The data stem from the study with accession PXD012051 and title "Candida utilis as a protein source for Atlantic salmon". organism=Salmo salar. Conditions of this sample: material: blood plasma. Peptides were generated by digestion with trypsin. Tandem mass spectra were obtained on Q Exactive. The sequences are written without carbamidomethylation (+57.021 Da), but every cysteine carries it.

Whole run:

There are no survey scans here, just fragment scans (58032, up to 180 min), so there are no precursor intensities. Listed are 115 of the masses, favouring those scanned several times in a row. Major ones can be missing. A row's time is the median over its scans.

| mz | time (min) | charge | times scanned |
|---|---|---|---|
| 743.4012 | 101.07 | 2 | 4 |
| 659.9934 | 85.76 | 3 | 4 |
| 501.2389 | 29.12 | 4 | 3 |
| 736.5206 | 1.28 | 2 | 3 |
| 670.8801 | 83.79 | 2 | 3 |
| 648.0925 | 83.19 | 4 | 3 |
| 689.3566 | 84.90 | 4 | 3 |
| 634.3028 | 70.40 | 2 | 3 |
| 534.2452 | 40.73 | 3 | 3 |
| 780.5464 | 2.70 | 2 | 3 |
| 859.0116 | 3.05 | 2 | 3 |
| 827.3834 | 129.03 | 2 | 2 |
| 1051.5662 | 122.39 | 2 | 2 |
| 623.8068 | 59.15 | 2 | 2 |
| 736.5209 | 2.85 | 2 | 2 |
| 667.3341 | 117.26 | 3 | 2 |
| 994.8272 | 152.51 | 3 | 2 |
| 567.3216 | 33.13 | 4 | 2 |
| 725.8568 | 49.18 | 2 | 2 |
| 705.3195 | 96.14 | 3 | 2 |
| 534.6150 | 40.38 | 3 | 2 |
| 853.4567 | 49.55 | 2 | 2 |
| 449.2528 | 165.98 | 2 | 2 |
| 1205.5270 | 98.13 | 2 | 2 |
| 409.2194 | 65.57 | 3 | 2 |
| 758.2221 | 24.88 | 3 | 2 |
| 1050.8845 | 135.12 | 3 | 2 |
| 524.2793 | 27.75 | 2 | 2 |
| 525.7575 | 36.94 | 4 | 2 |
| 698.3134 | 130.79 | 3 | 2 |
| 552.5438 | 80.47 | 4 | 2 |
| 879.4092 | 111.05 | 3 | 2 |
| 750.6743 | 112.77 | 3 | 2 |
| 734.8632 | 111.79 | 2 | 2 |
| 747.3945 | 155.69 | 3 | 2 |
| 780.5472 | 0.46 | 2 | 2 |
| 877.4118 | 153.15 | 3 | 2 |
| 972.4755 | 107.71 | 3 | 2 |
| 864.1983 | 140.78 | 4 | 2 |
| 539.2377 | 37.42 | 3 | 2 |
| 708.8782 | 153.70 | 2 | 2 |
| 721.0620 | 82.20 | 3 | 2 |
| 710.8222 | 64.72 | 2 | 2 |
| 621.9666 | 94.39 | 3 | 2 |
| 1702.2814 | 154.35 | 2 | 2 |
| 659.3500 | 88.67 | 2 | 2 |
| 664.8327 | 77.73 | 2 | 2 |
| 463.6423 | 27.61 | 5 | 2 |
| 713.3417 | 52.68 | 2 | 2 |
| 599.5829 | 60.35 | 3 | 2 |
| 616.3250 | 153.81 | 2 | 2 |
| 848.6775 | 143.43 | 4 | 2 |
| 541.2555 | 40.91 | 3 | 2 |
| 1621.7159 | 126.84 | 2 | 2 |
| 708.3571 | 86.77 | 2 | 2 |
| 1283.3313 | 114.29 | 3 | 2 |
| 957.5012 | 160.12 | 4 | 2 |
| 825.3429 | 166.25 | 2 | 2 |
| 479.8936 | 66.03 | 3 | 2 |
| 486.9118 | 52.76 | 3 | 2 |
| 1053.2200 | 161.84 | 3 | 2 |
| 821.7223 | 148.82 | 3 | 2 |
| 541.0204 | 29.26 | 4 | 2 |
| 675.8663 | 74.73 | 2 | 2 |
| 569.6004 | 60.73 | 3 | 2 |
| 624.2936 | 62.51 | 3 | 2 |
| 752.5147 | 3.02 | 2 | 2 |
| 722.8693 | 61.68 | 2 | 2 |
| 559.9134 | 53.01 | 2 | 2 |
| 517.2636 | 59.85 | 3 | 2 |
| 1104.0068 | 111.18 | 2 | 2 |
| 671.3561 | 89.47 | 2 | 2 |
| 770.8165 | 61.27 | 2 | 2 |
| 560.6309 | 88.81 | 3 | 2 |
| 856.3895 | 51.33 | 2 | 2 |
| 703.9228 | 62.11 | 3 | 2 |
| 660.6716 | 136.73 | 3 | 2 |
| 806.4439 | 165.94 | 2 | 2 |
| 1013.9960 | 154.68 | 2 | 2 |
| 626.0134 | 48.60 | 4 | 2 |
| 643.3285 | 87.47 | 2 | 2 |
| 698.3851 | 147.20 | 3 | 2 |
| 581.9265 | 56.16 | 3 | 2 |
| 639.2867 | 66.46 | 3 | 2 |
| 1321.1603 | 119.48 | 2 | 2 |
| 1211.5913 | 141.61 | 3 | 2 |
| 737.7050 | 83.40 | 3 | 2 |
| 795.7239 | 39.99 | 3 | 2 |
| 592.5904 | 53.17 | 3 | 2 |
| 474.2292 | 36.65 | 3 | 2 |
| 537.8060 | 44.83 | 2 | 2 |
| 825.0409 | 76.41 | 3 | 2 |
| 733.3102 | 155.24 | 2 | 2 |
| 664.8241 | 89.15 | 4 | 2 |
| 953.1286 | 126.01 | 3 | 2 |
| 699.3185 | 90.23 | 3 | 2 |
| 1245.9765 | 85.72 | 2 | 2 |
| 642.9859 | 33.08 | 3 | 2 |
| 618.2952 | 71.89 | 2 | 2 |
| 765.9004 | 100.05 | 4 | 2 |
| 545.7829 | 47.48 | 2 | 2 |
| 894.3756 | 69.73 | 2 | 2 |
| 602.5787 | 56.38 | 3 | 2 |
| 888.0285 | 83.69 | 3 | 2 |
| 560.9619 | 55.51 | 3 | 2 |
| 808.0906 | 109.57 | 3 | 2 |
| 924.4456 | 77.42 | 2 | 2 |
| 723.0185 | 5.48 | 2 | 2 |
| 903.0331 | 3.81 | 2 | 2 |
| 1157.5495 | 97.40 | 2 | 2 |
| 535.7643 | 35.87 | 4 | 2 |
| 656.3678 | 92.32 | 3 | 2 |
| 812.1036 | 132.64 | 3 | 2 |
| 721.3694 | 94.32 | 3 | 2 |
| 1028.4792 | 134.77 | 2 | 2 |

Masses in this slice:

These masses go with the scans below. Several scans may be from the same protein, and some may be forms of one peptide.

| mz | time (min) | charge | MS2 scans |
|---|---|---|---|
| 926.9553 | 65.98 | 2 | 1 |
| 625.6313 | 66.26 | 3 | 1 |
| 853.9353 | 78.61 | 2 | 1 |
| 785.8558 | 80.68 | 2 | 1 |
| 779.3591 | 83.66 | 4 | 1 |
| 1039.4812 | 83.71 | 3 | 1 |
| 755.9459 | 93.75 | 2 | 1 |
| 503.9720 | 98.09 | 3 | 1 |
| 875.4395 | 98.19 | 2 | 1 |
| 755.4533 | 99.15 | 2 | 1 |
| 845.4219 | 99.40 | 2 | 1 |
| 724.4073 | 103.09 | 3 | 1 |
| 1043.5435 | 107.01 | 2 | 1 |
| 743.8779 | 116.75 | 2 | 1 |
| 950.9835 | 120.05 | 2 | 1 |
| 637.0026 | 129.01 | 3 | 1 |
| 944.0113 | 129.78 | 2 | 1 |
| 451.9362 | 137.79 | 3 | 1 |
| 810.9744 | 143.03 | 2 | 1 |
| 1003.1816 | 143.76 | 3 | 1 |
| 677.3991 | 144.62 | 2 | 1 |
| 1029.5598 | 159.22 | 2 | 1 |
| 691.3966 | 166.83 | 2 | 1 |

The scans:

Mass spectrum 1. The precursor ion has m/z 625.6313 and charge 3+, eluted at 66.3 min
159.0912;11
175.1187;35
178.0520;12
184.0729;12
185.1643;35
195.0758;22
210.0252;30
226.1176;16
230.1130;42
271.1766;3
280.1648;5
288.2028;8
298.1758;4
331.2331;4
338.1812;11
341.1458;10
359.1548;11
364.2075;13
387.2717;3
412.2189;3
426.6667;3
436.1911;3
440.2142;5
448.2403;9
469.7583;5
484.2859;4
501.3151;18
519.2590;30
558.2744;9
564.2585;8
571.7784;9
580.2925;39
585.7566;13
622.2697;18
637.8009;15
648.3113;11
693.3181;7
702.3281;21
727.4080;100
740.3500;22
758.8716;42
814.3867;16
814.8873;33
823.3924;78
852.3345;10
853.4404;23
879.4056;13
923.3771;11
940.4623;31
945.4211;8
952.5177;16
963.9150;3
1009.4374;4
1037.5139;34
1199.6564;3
Candidate sequences:
#1 TQELEDNAPQPENVLR with a sodium ion in place of a proton (+21.982 Da); the site is not settled | 90%
What each peak is:
y6	727.4080
y14(2+)	823.3924
b2	230.1130
y13(2+)	758.8716
y1	175.1187
y12(2+)	702.3281
y4	501.3151
y8	952.5177
int(PQ)	226.1176
y14-H2O(2+)	814.3867
y6(2+)	364.2075
b3	359.1548
b8	923.3771
b7	852.3345
b3-H2O	341.1458
y2	288.2028
y12-H2O(2+)	693.3181
int(PENV)	440.2142
y4-NH3	484.2859
y2-NH3	271.1766
y3	387.2717

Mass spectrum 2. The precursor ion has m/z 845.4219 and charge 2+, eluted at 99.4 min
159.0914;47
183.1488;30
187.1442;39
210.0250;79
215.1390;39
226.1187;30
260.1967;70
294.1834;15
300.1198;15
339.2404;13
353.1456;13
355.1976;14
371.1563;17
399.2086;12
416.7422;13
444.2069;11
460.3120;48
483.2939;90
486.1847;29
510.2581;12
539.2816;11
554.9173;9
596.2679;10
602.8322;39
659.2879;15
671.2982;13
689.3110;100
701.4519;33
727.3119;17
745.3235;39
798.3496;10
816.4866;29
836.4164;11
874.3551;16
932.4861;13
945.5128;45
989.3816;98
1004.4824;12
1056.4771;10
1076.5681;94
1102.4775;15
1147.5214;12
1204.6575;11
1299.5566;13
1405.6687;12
Candidate sequences:
#1 [Gln->pyro-Glu]-QTSADKMEDLQSLLK | 99%
What each peak is:
b9	989.3816
y9	1076.5681
y2	260.1967
y4	460.3120
y8	945.5128
b7	745.3235
y10(2+)	602.8322
y6	701.4519
y7	816.4866
b5	486.1847
b4	371.1563
b7-H2O	727.3119
b8	874.3551
b10	1102.4775
b3	300.1198
b12(2+)	659.2879
b12-H2O	1299.5566
b4-H2O	353.1456
int(DLQS)	444.2069
y10	1204.6575
p-H2O(2+)	836.4164
b6-H2O	596.2679

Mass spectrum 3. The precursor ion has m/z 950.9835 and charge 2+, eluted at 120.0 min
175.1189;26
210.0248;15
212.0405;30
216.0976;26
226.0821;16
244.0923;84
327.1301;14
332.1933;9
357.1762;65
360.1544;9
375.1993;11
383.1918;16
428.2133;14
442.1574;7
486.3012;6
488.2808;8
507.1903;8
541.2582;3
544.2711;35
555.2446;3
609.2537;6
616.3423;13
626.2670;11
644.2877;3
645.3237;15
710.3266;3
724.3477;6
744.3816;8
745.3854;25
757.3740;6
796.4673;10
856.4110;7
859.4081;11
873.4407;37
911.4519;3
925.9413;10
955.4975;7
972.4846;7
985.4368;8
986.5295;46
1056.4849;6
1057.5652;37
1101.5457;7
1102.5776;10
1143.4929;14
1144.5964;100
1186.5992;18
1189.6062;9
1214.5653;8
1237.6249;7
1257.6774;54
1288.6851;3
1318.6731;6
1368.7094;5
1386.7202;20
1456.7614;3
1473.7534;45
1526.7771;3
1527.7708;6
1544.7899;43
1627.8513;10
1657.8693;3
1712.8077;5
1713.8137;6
Candidate sequences:
#1 NEIASEISALQEQLEAR | 99%
What each peak is:
y10	1144.5964
b2	244.0923
b3	357.1762
y11	1257.6774
y8	986.5295
y13	1473.7534
y14	1544.7899
y7	873.4407
y9	1057.5652
y1	175.1189
a2	216.0976
y6	745.3854
y12	1386.7202
b2-H2O	226.0821
b4	428.2133
y5	616.3423
y3	375.1993
y4	488.2808
y7-NH3	856.4110
b7	757.3740
y14-NH3	1527.7708
y12-H2O	1368.7094
b6	644.2877
y15	1657.8693
b14	1526.7771

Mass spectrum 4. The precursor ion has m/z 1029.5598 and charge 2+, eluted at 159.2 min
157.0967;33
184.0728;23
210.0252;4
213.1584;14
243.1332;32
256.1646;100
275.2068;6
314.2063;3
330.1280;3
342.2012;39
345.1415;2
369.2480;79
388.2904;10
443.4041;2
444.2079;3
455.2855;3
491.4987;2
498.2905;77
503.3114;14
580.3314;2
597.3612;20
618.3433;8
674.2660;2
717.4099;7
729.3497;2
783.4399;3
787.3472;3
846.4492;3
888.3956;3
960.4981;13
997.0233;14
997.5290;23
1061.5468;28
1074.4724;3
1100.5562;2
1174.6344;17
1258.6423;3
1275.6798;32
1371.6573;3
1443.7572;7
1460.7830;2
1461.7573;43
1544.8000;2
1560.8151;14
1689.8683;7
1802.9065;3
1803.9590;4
Candidate sequences:
#1 [Carbamyl]-LVLEVWTLTNEVDDLKK | 90%
What each peak is:
b2	256.1646
b3	369.2480
b4	498.2905
y12	1461.7573
int(VLE)	342.2012
b1	157.0967
y11	1275.6798
int(LE)	243.1332
y9	1061.5468
b5	597.3612
y10	1174.6344
int(VL)	213.1584
y13	1560.8151
y4	503.3114
y8	960.4981
y3	388.2904
y5	618.3433
y6	717.4099
y14	1689.8683
y12-H2O	1443.7572
y2	275.2068
b6	783.4399
int(TNEV)	444.2079
int(VDD)	330.1280
y11-NH3	1258.6423
y7	846.4492
int(TNE)	345.1415

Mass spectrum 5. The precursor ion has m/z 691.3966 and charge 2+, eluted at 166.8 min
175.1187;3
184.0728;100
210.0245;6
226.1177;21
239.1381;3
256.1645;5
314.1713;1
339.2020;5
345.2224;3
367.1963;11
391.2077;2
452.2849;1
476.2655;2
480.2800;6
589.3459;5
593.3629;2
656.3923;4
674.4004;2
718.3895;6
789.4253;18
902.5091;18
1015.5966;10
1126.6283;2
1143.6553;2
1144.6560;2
Candidate sequences:
#1 [Formyl]-IPQLIAEIMGLR | 85%
#2 something unlisted | 15%
What each peak is:
y7	789.4253
y8	902.5091
b3	367.1963
y9	1015.5966
b4	480.2800
y6	718.3895
a3	339.2020
y5	589.3459
b2	239.1381
y1	175.1187
y3	345.2224
y10 M+1	1144.6560
y4	476.2655
y10	1143.6553
b5	593.3629
y10-NH3	1126.6283
a4	452.2849
int(IAE)	314.1713

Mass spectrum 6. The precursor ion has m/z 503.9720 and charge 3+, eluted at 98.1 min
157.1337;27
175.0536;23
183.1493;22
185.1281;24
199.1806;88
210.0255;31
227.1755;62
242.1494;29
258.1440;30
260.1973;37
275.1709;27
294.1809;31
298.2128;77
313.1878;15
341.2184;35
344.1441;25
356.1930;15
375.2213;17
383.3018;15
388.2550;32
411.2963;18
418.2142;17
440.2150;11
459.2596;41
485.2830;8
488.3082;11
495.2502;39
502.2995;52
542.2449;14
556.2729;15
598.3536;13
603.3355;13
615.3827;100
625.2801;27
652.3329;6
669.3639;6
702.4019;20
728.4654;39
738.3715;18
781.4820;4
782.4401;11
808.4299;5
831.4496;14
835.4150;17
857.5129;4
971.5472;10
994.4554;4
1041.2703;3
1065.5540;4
Candidate sequences:
#1 IIAIQNEILNLQK | 99%
What each peak is:
y5	615.3827
a2	199.1806
b3	298.2128
b2	227.1755
y4	502.2995
y6	728.4654
int(ILN)	341.2184
y3	388.2550
y2-NH3	258.1440
int(IQ)	242.1494
y2	275.1709
int(IA-CO)	157.1337
int(IA)	185.1281
b4	411.2963
int(IQN)	356.1930
a4	383.3018
int(AIQ)	313.1878
y5-NH3	598.3536
b7	782.4401
y8	971.5472
y7	857.5129

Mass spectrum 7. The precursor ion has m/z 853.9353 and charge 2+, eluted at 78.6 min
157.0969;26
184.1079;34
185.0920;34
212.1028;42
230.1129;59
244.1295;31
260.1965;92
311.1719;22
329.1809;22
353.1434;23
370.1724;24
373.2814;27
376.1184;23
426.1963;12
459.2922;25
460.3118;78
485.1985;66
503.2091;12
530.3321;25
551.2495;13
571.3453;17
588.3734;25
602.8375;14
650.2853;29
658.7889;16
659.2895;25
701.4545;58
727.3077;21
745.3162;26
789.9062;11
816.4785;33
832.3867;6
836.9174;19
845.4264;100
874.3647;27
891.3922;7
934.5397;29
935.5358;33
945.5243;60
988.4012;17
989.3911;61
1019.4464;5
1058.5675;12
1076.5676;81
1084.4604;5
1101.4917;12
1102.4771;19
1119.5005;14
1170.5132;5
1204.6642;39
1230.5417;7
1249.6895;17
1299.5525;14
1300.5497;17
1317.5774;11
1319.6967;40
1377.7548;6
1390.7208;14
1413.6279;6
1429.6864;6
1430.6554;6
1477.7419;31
Compared with scan 2, the neutral mass is about 17.03 Da heavier. Recurring here: scan 2's y2, y4, y6, y7, y8, y9, y10 and y10(2+). Moved by the same mass: that scan's b5 to 503.2091, b8 to 891.3922, b10 to 1119.5005.
Candidate sequences:
#1 QTSADKMEDLQSLLK | 99%
What each peak is:
p-NH3(2+)	845.4264
y2	260.1965
y9	1076.5676
y4	460.3118
b5-H2O	485.1985
b9-NH3	989.3911
y8	945.5243
b2	230.1129
y6	701.4545
b2-H2O	212.1028
y11	1319.6967
y10	1204.6642
y7	816.4785
int(DK)	244.1295
y13	1477.7419
b8-NH3	874.3647
y3	373.2814
b7-NH3	745.3162
y5	588.3734
b12-NH3(2+)	659.2895
b4-H2O	370.1724
int(MED)	376.1184
b10-NH3	1102.4771
y5-NH3	571.3453
b9-H2O	988.4012
b12-H2O(2+)	658.7889
y10(2+)	602.8375
b10	1119.5005
y12	1390.7208
b10-H2O(2+)	551.2495
b5	503.2091
y9-H2O	1058.5675
b10-H2O	1101.4917
y14(2+)	789.9062
b12-NH3	1317.5774
b11-NH3	1230.5417
b8	891.3922
b13-NH3	1430.6554
Probably co-isolated: GVATQSNIYQIAALQK, charge 2, m/z 852.97; its peaks: b2 157.0969, b4 329.1809, y4 459.2922, y5 530.3321, y8 934.5397

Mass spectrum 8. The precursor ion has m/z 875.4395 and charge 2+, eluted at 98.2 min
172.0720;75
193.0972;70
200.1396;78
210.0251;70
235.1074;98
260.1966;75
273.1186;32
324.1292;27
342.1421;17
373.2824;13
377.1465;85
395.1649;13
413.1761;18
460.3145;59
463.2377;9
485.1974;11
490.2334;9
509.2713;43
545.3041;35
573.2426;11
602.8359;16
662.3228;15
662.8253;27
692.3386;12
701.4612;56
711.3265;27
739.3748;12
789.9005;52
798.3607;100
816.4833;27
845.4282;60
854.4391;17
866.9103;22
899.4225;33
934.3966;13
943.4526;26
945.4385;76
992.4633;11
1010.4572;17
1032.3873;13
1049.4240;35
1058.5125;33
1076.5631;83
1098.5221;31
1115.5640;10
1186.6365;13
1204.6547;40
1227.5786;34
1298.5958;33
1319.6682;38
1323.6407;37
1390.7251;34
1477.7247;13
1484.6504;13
Compared with scan 7, this peptide measures about 43.01 Da heavier. Shared peaks include scan 7's y6, y7, y9, y10, y10(2+), y11, y12 and y14(2+). Moved by the same mass: that scan's b2 to 273.1186, b8 to 934.3966.
Candidate sequences:
#1 [Carbamyl]-QTSADKMEDLQSLLK | 85%
#2 something unlisted | 15%
What each peak is:
y9	1076.5631
y2	260.1966
b1	172.0720
y4	460.3145
y6	701.4612
y14(2+)	789.9005
y10	1204.6547
y11	1319.6682
b9	1049.4240
y12	1390.7251
b2	273.1186
y7	816.4833
p-NH3(2+)	866.9103
b4-H2O	413.1761
b3-H2O	342.1421
y10(2+)	602.8359
y3	373.2824
b8	934.3966
b9-NH3	1032.3873
y10-H2O	1186.6365
y13(2+)	739.3748
b10-NH3(2+)	573.2426

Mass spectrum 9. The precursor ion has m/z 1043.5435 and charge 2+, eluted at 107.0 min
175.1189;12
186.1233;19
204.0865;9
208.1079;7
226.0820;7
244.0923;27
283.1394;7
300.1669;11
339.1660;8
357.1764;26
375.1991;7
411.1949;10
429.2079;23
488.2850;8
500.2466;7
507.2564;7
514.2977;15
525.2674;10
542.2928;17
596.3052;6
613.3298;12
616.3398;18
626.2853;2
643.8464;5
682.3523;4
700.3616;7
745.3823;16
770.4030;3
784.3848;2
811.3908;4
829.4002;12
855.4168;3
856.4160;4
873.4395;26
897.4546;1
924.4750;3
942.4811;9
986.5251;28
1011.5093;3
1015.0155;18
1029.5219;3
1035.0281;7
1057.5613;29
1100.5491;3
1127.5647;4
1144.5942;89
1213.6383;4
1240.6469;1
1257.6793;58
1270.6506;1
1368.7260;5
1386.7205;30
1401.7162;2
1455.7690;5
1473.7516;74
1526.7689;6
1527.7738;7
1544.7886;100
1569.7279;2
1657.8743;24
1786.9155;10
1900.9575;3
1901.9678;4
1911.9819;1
Relative to scan 3, the neutral mass is about 185.12 Da heavier. The peaks in common include scan 3's y8, y9, y10, y11, y12, y13, y14 and y15. Moved by the same mass: that scan's b2 to 429.2079 (b4 here), b3 to 542.2928 (b5 here), b4 to 613.3298 (b6 here), b6 to 829.4002 (b8 here), b7 to 942.4811 (b9 here).
Candidate sequences:
#1 GKNEIASEISALQEQLEAR | 99%
What each peak is:
y14	1544.7886
y10	1144.5942
y13	1473.7516
y11	1257.6793
y12	1386.7205
y9	1057.5613
y8	986.5251
int(NE)	244.0923
y7	873.4395
int(NEI)	357.1764
y15	1657.8743
b4	429.2079
b2	186.1233
y5	616.3398
b5	542.2928
y6	745.3823
a5	514.2977
b8	829.4002
b6	613.3298
y1	175.1189
b3	300.1669
b4-H2O	411.1949
b5-NH3	525.2674
y16	1786.9155
b9	942.4811
y4	488.2850
int(NEI-H2O)	339.1660
y3	375.1991
b3-NH3	283.1394
p-NH3(2+)	1035.0281
y14-NH3	1527.7738
b7	700.3616
int(NE-H2O)	226.0820
y14-H2O	1526.7689
b6-NH3	596.3052
b8-H2O	811.3908
b12	1213.6383
y17 M+1	1901.9678
y10-NH3	1127.5647
b7-H2O	682.3523
y7-NH3	856.4160
b10	1029.5219
y17	1900.9575
b10-H2O	1011.5093
b11	1100.5491
b9-H2O	924.4750
y11-NH3	1240.6469

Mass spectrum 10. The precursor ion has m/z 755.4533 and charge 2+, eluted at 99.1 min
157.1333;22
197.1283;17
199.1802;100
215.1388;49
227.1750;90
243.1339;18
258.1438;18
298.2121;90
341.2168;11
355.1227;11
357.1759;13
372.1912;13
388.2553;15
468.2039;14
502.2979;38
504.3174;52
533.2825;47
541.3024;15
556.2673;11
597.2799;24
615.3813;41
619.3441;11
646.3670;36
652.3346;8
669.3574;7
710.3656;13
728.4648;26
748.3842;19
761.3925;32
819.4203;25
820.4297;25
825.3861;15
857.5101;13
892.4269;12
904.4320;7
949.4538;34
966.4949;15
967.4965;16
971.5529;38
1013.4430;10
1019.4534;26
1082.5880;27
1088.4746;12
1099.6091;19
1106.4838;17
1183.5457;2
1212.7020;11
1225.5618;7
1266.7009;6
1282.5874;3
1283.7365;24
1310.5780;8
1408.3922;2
The same neutral mass as scan 6, in a different charge state. Shared peaks include that scan's b2, b3, y3, y4, y5, y6, y7 and y8.
Candidate sequences:
#1 IIAIQNEILNLQK | 99%
What each peak is:
a2	199.1802
b3	298.2121
b2	227.1750
int(EI-CO)	215.1388
y5	615.3813
y4	502.2979
y8	971.5529
y9-NH3	1082.5880
y6	728.4648
y11	1283.7365
y9	1099.6091
int(EI)	243.1339
y2-NH3	258.1438
y3	388.2553
y9-H2O(2+)	541.3024
y7	857.5101
int(NEI)	357.1759
int(ILN)	341.2168
y10	1212.7020
y11-NH3	1266.7009

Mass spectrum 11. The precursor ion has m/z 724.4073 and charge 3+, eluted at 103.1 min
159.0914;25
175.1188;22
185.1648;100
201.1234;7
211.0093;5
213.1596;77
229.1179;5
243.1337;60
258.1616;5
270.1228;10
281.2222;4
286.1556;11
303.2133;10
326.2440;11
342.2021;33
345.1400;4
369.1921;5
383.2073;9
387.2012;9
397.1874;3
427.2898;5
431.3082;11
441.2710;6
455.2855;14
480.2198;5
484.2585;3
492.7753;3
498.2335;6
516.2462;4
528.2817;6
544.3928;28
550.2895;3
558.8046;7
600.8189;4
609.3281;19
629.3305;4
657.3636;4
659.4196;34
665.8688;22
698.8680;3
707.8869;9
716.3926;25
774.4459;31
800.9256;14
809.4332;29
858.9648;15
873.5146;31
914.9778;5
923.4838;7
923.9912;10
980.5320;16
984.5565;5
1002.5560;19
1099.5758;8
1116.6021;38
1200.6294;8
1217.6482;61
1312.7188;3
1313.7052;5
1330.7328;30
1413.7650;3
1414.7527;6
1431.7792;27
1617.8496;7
Candidate sequences:
#1 LVLEVWTLTNEVDDLKKR | 99%
What each peak is:
a2	185.1648
b2	213.1596
y10	1217.6482
int(LE)	243.1337
y9	1116.6021
y5	659.4196
int(VLE)	342.2021
y6	774.4459
y7	873.5146
y11	1330.7328
y13(2+)	809.4332
y4	544.3928
y12	1431.7792
y12(2+)	716.3926
immonium W	159.0914
y1	175.1188
y11(2+)	665.8688
y10(2+)	609.3281
y8	1002.5560
y14(2+)	858.9648
b4	455.2855
y13-NH3(2+)	800.9256
int(VW)	286.1556
b3	326.2440
y3	431.3082
y15(2+) M+1	923.9912
y2	303.2133
int(VWT)	387.2012
y12-NH3(2+)	707.8869
y10-NH3	1200.6294
y9-NH3	1099.5758
y13	1617.8496
y9(2+)	558.8046
int(EV-CO)	201.1234
y15(2+)	923.4838
y12-NH3	1414.7527
int(LEVW)	528.2817
int(VLEV)	441.2710
int(EV)	229.1179
int(VWT-H2O)	369.1921
int(VW-CO)	258.1616
y15-NH3(2+)	914.9778
y11-NH3	1313.7052
a4	427.2898
y10-NH3(2+)	600.8189
int(EVWT)	516.2462
int(TNE)	345.1400
y11-H2O	1312.7188
y8-H2O(2+)	492.7753
y9-NH3(2+)	550.2895
y12-H2O	1413.7650

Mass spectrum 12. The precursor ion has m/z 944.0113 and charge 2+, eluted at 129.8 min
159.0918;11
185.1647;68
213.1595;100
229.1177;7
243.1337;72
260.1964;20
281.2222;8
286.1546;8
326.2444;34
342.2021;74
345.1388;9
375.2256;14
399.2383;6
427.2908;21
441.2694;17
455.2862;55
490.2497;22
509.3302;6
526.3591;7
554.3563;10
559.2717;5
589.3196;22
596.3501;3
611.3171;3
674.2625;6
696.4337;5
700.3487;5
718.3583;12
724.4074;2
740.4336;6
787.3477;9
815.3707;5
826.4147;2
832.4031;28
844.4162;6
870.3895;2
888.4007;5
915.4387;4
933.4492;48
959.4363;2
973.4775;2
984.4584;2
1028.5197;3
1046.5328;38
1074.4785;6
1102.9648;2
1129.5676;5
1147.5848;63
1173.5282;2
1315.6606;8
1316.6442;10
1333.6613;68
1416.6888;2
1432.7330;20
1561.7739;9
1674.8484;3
Against scan 11, this peptide measures about 284.19 Da lighter. Shared peaks include scan 11's b2, b3 and b4. Moved by the same mass: scan 11's y4 to 260.1964 (y2 here), y5 to 375.2256 (y3 here), y6 to 490.2497 (y4 here), y7 to 589.3196 (y5 here), y8 to 718.3583 (y6 here).
Candidate sequences:
#1 LVLEVWTLTNEVDDLK | 99%
What each peak is:
b2	213.1595
int(VLE)	342.2021
int(LE)	243.1337
y11	1333.6613
a2	185.1647
y10	1147.5848
b4	455.2862
y8	933.4492
y9	1046.5328
b3	326.2444
y7	832.4031
y5	589.3196
y4	490.2497
a4	427.2908
y12	1432.7330
y2	260.1964
int(VLEV)	441.2694
y3	375.2256
y6	718.3583
immonium W	159.0918
y11-NH3	1316.6442
b5	554.3563
int(TNE)	345.1388
y13	1561.7739
y11-H2O	1315.6606
int(VW)	286.1546
int(EV)	229.1177
a5	526.3591
b6	740.4336
y10-H2O	1129.5676
y6-H2O	700.3487
y7-NH3	815.3707
y8-H2O	915.4387
y14	1674.8484
y9-H2O	1028.5197

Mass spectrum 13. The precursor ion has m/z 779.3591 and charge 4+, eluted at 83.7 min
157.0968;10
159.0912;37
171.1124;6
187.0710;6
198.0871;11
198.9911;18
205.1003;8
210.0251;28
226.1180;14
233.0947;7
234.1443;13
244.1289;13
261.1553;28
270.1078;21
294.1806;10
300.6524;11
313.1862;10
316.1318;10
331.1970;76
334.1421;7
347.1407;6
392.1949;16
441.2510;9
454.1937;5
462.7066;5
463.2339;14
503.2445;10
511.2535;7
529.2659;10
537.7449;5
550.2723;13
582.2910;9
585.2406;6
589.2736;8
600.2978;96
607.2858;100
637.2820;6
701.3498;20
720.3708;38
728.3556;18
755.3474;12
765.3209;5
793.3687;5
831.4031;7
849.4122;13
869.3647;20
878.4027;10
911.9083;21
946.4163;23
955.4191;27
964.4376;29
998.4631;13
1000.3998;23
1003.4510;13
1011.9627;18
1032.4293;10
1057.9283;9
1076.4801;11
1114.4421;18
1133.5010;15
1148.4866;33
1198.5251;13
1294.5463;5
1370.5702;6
Candidate sequences:
#1 LGDKDAQCSGLQDRYDSLQDELGSAMNK | 99%
What each peak is:
y6	607.2858
b6	600.2978
y7	720.3708
y9	964.4376
y2	261.1553
b17(2+)	955.4191
b16(2+)	911.9083
b7	728.3556
b18(2+)	1011.9627
y3	392.1949
b20(2+)	1133.5010
y4	463.2339
y8	849.4122
y2-NH3	244.1289
b18-NH3(2+)	1003.4510
b6(2+)	300.6524
b5	529.2659
b6-H2O	582.2910
y6-H2O	589.2736
y8-H2O	831.4031
b5-H2O	511.2535
int(DA)	187.0710
b2	171.1124
int(GSAM)	347.1407
b17(3+)	637.2820
y10-H2O(2+)	537.7449

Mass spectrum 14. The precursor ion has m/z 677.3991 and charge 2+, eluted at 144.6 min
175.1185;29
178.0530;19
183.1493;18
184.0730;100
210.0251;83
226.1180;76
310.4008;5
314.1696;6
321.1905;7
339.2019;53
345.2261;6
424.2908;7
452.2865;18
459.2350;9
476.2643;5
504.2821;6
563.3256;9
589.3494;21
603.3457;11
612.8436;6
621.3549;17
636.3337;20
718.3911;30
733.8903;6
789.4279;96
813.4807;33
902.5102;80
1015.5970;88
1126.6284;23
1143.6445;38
Compared with scan 5, this peptide measures about 28.00 Da lighter. The peaks in common include scan 5's y3, y4, y5, y6, y7, y8, y9 and y10. Shifted by that mass: scan 5's b3 to 339.2019, b4 to 452.2865.
Candidate sequences:
#1 IPQLIAEIMGLR | 99%
What each peak is:
y7	789.4279
y9	1015.5970
y8	902.5102
int(PQ)	226.1180
b3	339.2019
y10	1143.6445
y6	718.3911
y1	175.1185
y10-NH3	1126.6284
y5	589.3494
a2	183.1493
b4	452.2865
y10-H2O(2+)	563.3256
y4-NH3	459.2350
b3-H2O	321.1905
a4	424.2908
y3	345.2261
int(IAE)	314.1696
y4	476.2643

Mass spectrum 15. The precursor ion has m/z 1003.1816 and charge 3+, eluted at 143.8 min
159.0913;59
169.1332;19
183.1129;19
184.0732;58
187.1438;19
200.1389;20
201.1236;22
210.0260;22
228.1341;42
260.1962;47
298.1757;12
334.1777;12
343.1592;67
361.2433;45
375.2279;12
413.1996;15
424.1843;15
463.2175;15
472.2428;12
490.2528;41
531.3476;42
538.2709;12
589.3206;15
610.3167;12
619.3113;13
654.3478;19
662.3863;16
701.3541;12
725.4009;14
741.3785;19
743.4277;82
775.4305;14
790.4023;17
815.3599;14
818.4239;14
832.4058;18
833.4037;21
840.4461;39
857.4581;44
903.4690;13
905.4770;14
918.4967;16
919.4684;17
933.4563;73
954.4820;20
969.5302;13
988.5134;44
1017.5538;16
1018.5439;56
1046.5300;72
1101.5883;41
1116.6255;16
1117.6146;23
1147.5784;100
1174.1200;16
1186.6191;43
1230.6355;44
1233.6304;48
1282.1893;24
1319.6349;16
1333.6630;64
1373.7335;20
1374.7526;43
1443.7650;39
Candidate sequences:
#1 LDNVTGYNDKLVLEVWTLTNEVDDLK selected as M+1 | 90%
What each peak is:
y10	1147.5784
y8	933.4563
y9	1046.5300
b3	343.1592
y11	1333.6630
immonium W	159.0913
b11	1233.6304
y2	260.1962
y4	490.2528
a2	201.1236
y7 M+1	833.4037
y7	832.4058
y5	589.3206
y4-H2O	472.2428
y3	375.2279

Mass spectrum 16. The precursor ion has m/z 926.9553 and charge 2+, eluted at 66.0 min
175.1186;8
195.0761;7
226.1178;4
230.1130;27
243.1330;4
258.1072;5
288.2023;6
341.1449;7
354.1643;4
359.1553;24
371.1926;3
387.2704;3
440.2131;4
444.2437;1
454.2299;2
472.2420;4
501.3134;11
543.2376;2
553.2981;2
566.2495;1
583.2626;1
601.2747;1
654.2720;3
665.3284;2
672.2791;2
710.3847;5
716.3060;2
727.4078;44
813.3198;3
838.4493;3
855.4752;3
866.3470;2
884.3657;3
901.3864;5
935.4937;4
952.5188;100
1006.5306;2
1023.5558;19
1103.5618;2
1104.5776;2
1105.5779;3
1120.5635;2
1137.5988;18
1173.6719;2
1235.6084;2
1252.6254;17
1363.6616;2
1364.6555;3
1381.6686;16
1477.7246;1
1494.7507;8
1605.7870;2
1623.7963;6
Against scan 1, the neutral mass is about 21.98 Da lighter. Recurring here: scan 1's b2, b3, y1, y2, y3, y4, y6 and y8. Shifted by that mass: that scan's b8 to 901.3864.
Candidate sequences:
#1 TQELEDNAPQPENVLR | 99%
What each peak is:
y8	952.5188
y6	727.4078
b2	230.1130
b3	359.1553
y9	1023.5558
y10	1137.5988
y11	1252.6254
y12	1381.6686
y4	501.3134
y1	175.1186
y13	1494.7507
b3-H2O	341.1449
y2	288.2023
y14	1623.7963
b8	901.3864
y6-NH3	710.3847
int(QE)	258.1072
int(EL)	243.1330
int(PENV)	440.2131
b4	472.2420
y8-NH3	935.4937
int(PQ)	226.1178
y12-H2O M+1	1364.6555
int(QEL)	371.1926
b8-NH3	884.3657
y3	387.2704
b7-NH3	813.3198
y14-H2O	1605.7870
b6	716.3060
y12-H2O	1363.6616
y10-NH3	1120.5635
b4-H2O	454.2299
int(PQPENV)	665.3284
y11-NH3	1235.6084
int(PENVL)	553.2981
y9-NH3	1006.5306
a4	444.2437
y13-NH3	1477.7246

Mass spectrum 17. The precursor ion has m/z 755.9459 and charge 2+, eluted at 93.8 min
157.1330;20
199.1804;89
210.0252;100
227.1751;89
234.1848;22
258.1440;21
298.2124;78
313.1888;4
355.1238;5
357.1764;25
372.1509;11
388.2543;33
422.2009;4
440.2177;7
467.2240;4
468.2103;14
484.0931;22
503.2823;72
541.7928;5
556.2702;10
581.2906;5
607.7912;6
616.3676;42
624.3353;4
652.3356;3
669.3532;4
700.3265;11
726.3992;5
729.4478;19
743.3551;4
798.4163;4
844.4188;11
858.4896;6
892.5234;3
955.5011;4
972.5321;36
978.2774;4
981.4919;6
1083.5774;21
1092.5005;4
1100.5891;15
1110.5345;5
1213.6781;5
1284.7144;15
Compared with scan 6, the neutral mass is about 0.98 Da heavier. Recurring here: scan 6's b2, b3 and y3. Moved by the same mass: scan 6's y4 to 503.2823, y5 to 616.3676, y6 to 729.4478, y7 to 858.4896, y8 to 972.5321.
Candidate sequences:
#1 IIAIQNEILN[Deamidated]LQK | 98%
What each peak is:
a2	199.1804
b2	227.1751
b3	298.2124
y4	503.2823
y5	616.3676
y8	972.5321
y3	388.2543
int(NEI)	357.1764
y2-NH3	258.1440
y9-NH3	1083.5774
y6	729.4478
y9	1100.5891
y11	1284.7144
int(QNE)	372.1509
y7	858.4896
y10	1213.6781
y9-H2O(2+)	541.7928
int(AIQ)	313.1888
y8-NH3	955.5011

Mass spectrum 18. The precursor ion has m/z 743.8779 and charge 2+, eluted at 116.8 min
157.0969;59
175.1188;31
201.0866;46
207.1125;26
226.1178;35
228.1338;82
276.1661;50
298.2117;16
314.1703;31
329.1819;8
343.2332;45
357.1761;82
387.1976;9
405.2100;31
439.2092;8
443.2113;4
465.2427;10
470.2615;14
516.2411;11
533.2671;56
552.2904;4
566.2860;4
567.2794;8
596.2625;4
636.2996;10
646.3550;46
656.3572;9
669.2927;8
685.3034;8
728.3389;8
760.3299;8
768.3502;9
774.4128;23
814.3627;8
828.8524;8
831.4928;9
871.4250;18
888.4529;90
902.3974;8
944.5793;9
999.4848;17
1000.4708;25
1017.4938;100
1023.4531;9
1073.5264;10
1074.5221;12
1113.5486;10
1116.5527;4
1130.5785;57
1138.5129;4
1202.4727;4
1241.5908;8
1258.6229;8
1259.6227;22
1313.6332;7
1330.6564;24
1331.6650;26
Candidate sequences:
#1 [Carbamyl]-IAELENQLQETR | 90%
What each peak is:
y8	1017.4938
y7	888.4529
b2	228.1338
b3	357.1761
b1	157.0969
y9	1130.5785
y4	533.2671
y2	276.1661
int(AE)	201.0866
y5	646.3550
y1	175.1188
y3	405.2100
int(AEL)	314.1703
y11 M+1	1331.6650
y8-NH3	1000.4708
y11	1330.6564
y6	774.4128
y10	1259.6227
y7-NH3	871.4250
y8-H2O	999.4848
b4	470.2615
y4-NH3	516.2411
y9-NH3	1113.5486
y3-H2O	387.1976
a3	329.1819
y11-NH3	1313.6332
int(AELE)	443.2113

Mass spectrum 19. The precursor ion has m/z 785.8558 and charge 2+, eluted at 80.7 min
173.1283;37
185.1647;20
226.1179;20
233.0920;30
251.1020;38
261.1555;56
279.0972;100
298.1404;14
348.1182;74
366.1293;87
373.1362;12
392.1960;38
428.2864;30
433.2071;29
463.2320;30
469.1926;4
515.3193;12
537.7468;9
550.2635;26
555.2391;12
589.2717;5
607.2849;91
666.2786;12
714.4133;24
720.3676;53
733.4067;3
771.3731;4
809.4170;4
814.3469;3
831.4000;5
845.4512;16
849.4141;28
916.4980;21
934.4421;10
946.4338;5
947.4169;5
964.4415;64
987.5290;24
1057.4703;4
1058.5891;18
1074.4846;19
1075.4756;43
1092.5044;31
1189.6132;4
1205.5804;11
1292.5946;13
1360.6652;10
Relative to scan 13, this peptide measures about 1543.71 Da lighter. Shared peaks include that scan's y2, y3, y4, y6, y7 and y8.
Candidate sequences:
#1 YDSLQDELGSAMNK | 99%
What each peak is:
b2	279.0972
y6	607.2849
b3	366.1293
b3-H2O	348.1182
y2	261.1555
y7	720.3676
y10-NH3	1075.4756
a2	251.1020
y3	392.1960
y10	1092.5044
y4	463.2320
y8	849.4141
y5	550.2635
y10-H2O	1074.4846
int(QDE)	373.1362
y11	1205.5804
y10-H2O(2+)	537.7468
y8-H2O	831.4000

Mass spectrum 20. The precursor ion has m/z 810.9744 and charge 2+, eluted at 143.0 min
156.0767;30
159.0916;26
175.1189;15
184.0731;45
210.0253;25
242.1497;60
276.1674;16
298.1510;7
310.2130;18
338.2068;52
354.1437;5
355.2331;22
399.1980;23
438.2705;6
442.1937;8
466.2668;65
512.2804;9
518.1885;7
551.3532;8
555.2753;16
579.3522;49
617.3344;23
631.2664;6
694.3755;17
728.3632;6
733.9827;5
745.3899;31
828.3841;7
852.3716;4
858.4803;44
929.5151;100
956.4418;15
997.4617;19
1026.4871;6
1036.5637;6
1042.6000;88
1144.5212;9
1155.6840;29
Candidate sequences:
#1 [Gln->pyro-Glu]-QILQIIALQNQVTR | 99%
What each peak is:
y8	929.5151
y9	1042.6000
b4	466.2668
int(LQ)	242.1497
b3	338.2068
b5	579.3522
y7	858.4803
y6	745.3899
y10	1155.6840
y5	617.3344
int(ILQ)	355.2331
a3	310.2130
y2	276.1674
y1	175.1189
a5	551.3532
a4	438.2705
y6-NH3	728.3632

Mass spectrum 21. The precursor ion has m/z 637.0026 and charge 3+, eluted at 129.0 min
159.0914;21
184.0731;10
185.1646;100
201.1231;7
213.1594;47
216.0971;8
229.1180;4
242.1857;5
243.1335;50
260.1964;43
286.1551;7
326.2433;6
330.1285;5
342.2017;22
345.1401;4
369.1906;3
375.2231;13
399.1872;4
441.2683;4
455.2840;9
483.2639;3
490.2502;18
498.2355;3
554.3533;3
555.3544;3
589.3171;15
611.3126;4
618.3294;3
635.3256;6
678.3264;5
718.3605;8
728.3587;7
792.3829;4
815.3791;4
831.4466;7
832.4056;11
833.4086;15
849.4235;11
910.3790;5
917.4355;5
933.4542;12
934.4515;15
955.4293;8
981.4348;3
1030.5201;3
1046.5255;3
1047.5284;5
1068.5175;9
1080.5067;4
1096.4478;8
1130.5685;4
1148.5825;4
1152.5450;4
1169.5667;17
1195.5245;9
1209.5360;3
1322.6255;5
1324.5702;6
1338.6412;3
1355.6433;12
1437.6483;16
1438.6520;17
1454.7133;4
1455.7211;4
Candidate sequences: unidentified

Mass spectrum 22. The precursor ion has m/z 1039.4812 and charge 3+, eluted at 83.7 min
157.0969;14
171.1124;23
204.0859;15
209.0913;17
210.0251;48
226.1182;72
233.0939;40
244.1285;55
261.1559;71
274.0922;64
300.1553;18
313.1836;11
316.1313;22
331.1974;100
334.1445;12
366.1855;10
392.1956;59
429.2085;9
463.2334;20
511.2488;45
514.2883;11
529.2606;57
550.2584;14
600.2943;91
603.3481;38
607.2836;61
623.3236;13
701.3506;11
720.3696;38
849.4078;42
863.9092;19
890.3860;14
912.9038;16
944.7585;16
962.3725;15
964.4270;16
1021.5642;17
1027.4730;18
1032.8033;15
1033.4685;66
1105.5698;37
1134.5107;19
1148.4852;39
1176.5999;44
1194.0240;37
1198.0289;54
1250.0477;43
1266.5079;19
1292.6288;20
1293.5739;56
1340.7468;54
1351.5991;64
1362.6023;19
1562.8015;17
Candidate sequences:
#1 LGDKDAQCSGLQDRYDSLQDELGSAMNK selected as M+2 | 99%
What each peak is:
b6	600.2943
y2	261.1559
y18-NH3(2+)	1033.4685
y6	607.2836
y3	392.1956
b5	529.2606
y23(2+)	1293.5739
y2-NH3	244.1285
b21(2+)	1198.0289
b5-H2O	511.2488
y8	849.4078
y7	720.3696
y21(2+)	1194.0240
b2	171.1124
y4	463.2334
y12	1292.6288
y15(2+)	863.9092
int(ELG)	300.1553
y9	964.4270
y16-NH3(2+)	912.9038
p-H2O(3+)	1032.8033
y5	550.2584

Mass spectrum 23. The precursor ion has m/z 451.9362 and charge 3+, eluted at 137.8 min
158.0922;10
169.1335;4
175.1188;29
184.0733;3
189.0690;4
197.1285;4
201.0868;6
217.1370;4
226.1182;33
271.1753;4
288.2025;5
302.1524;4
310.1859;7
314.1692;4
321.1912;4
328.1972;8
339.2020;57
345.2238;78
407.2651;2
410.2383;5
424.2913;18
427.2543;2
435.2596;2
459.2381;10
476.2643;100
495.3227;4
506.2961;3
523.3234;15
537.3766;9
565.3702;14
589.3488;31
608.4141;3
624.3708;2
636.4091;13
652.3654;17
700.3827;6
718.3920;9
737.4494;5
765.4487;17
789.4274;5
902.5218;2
The same neutral mass as scan 14, in a different charge state, but 7 min earlier. The peaks in common include that scan's b3, y1, y3, y4, y5, y6 and y7.
Candidate sequences:
#1 IPQLIAEIMGLR | 99%
What each peak is:
y4	476.2643
y3	345.2238
b3	339.2020
int(PQ)	226.1182
y5	589.3488
y1	175.1188
b7	765.4487
int(PQLIAE)	652.3654
int(PQLIA)	523.3234
b5	565.3702
b6	636.4091
y4-NH3	459.2381
y1-NH3	158.0922
y6	718.3920
a5	537.3766
y3-NH3	328.1972
int(AE)	201.0868
y6-H2O	700.3827
y7	789.4274
a7	737.4494
y2	288.2025
y2-NH3	271.1753
int(IAE)	314.1692
int(MG)	189.0690
b3-H2O	321.1912
int(IMG)	302.1524
a6	608.4141
b4-NH3	435.2596
int(LIAE)	427.2543

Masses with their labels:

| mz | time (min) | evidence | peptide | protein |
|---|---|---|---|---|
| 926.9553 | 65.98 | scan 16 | TQELEDNAPQPENVLR | Leucine-rich repeat-containing protein DDB_G0290503 isoform X1 (A0ABM3CUI0) |
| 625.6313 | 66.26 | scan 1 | TQELEDNAPQPENVLR, carrying a sodium ion in place of a proton (+21.982 Da) at an undetermined site | Leucine-rich repeat-containing protein DDB_G0290503 isoform X1 (A0ABM3CUI0) |
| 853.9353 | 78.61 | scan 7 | QTSADKMEDLQSLLK | Leucine-rich repeat-containing protein DDB_G0290503 isoform X1 (A0ABM3CUI0) |
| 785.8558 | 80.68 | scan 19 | YDSLQDELGSAMNK | Leucine-rich repeat-containing protein DDB_G0290503 isoform X1 (A0ABM3CUI0) |
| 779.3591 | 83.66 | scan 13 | LGDKDAQCSGLQDRYDSLQDELGSAMNK | Leucine-rich repeat-containing protein DDB_G0290503 isoform X1 (A0ABM3CUI0) |
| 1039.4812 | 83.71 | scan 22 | LGDKDAQCSGLQDRYDSLQDELGSAMNK selected as M+2 | Leucine-rich repeat-containing protein DDB_G0290503 isoform X1 (A0ABM3CUI0) |
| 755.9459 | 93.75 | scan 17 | IIAIQNEILN[Deamidated]LQK | Leucine-rich repeat-containing protein DDB_G0290503 isoform X1 (A0ABM3CUI0) |
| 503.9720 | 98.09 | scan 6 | IIAIQNEILNLQK | Leucine-rich repeat-containing protein DDB_G0290503 isoform X1 (A0ABM3CUI0) |
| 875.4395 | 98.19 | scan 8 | [Carbamyl]-QTSADKMEDLQSLLK | Leucine-rich repeat-containing protein DDB_G0290503 isoform X1 (A0ABM3CUI0) |
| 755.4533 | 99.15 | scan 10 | IIAIQNEILNLQK | Leucine-rich repeat-containing protein DDB_G0290503 isoform X1 (A0ABM3CUI0) |
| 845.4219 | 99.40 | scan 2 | [Gln->pyro-Glu]-QTSADKMEDLQSLLK | Leucine-rich repeat-containing protein DDB_G0290503 isoform X1 (A0ABM3CUI0) |
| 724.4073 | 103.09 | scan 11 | LVLEVWTLTNEVDDLKKR | Leucine-rich repeat-containing protein DDB_G0290503 isoform X1 (A0ABM3CUI0) |
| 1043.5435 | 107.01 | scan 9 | GKNEIASEISALQEQLEAR | Leucine-rich repeat-containing protein DDB_G0290503 isoform X1 (A0ABM3CUI0) |
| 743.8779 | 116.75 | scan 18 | [Carbamyl]-IAELENQLQETR | Leucine-rich repeat-containing protein DDB_G0290503 isoform X1 (A0ABM3CUI0) |
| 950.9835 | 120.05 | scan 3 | NEIASEISALQEQLEAR | Leucine-rich repeat-containing protein DDB_G0290503 isoform X1 (A0ABM3CUI0) |
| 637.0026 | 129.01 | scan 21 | not assigned | - |
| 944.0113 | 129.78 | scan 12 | LVLEVWTLTNEVDDLK | Leucine-rich repeat-containing protein DDB_G0290503 isoform X1 (A0ABM3CUI0) |
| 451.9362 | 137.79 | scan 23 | IPQLIAEIMGLR | Leucine-rich repeat-containing protein DDB_G0290503 isoform X1 (A0ABM3CUI0) |
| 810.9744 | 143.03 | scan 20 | [Gln->pyro-Glu]-QILQIIALQNQVTR | Leucine-rich repeat-containing protein DDB_G0290503 isoform X1 (A0ABM3CUI0) |
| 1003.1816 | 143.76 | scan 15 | LDNVTGYNDKLVLEVWTLTNEVDDLK selected as M+1 | Leucine-rich repeat-containing protein DDB_G0290503 isoform X1 (A0ABM3CUI0) |
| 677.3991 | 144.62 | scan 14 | IPQLIAEIMGLR | Leucine-rich repeat-containing protein DDB_G0290503 isoform X1 (A0ABM3CUI0) |
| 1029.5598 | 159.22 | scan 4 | [Carbamyl]-LVLEVWTLTNEVDDLKK | Leucine-rich repeat-containing protein DDB_G0290503 isoform X1 (A0ABM3CUI0) |
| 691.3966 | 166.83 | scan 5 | [Formyl]-IPQLIAEIMGLR | Leucine-rich repeat-containing protein DDB_G0290503 isoform X1 (A0ABM3CUI0) |

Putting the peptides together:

- Scans 1, 2, 3, 4, 5, 6, 7, 8, 9, 10, 11, 12, 13, 14, 15, 16, 17, 18, 19, 20, 22 and 23: 14 peptides of Leucine-rich repeat-containing protein DDB_G0290503 isoform X1 (LOC106569441, A0ABM3CUI0). These scans cover residues 792-819, 845-873, 908-921, 937-948, 965-976, 991-1005, 1049-1067 and 1406-1433 of its 2322 residues.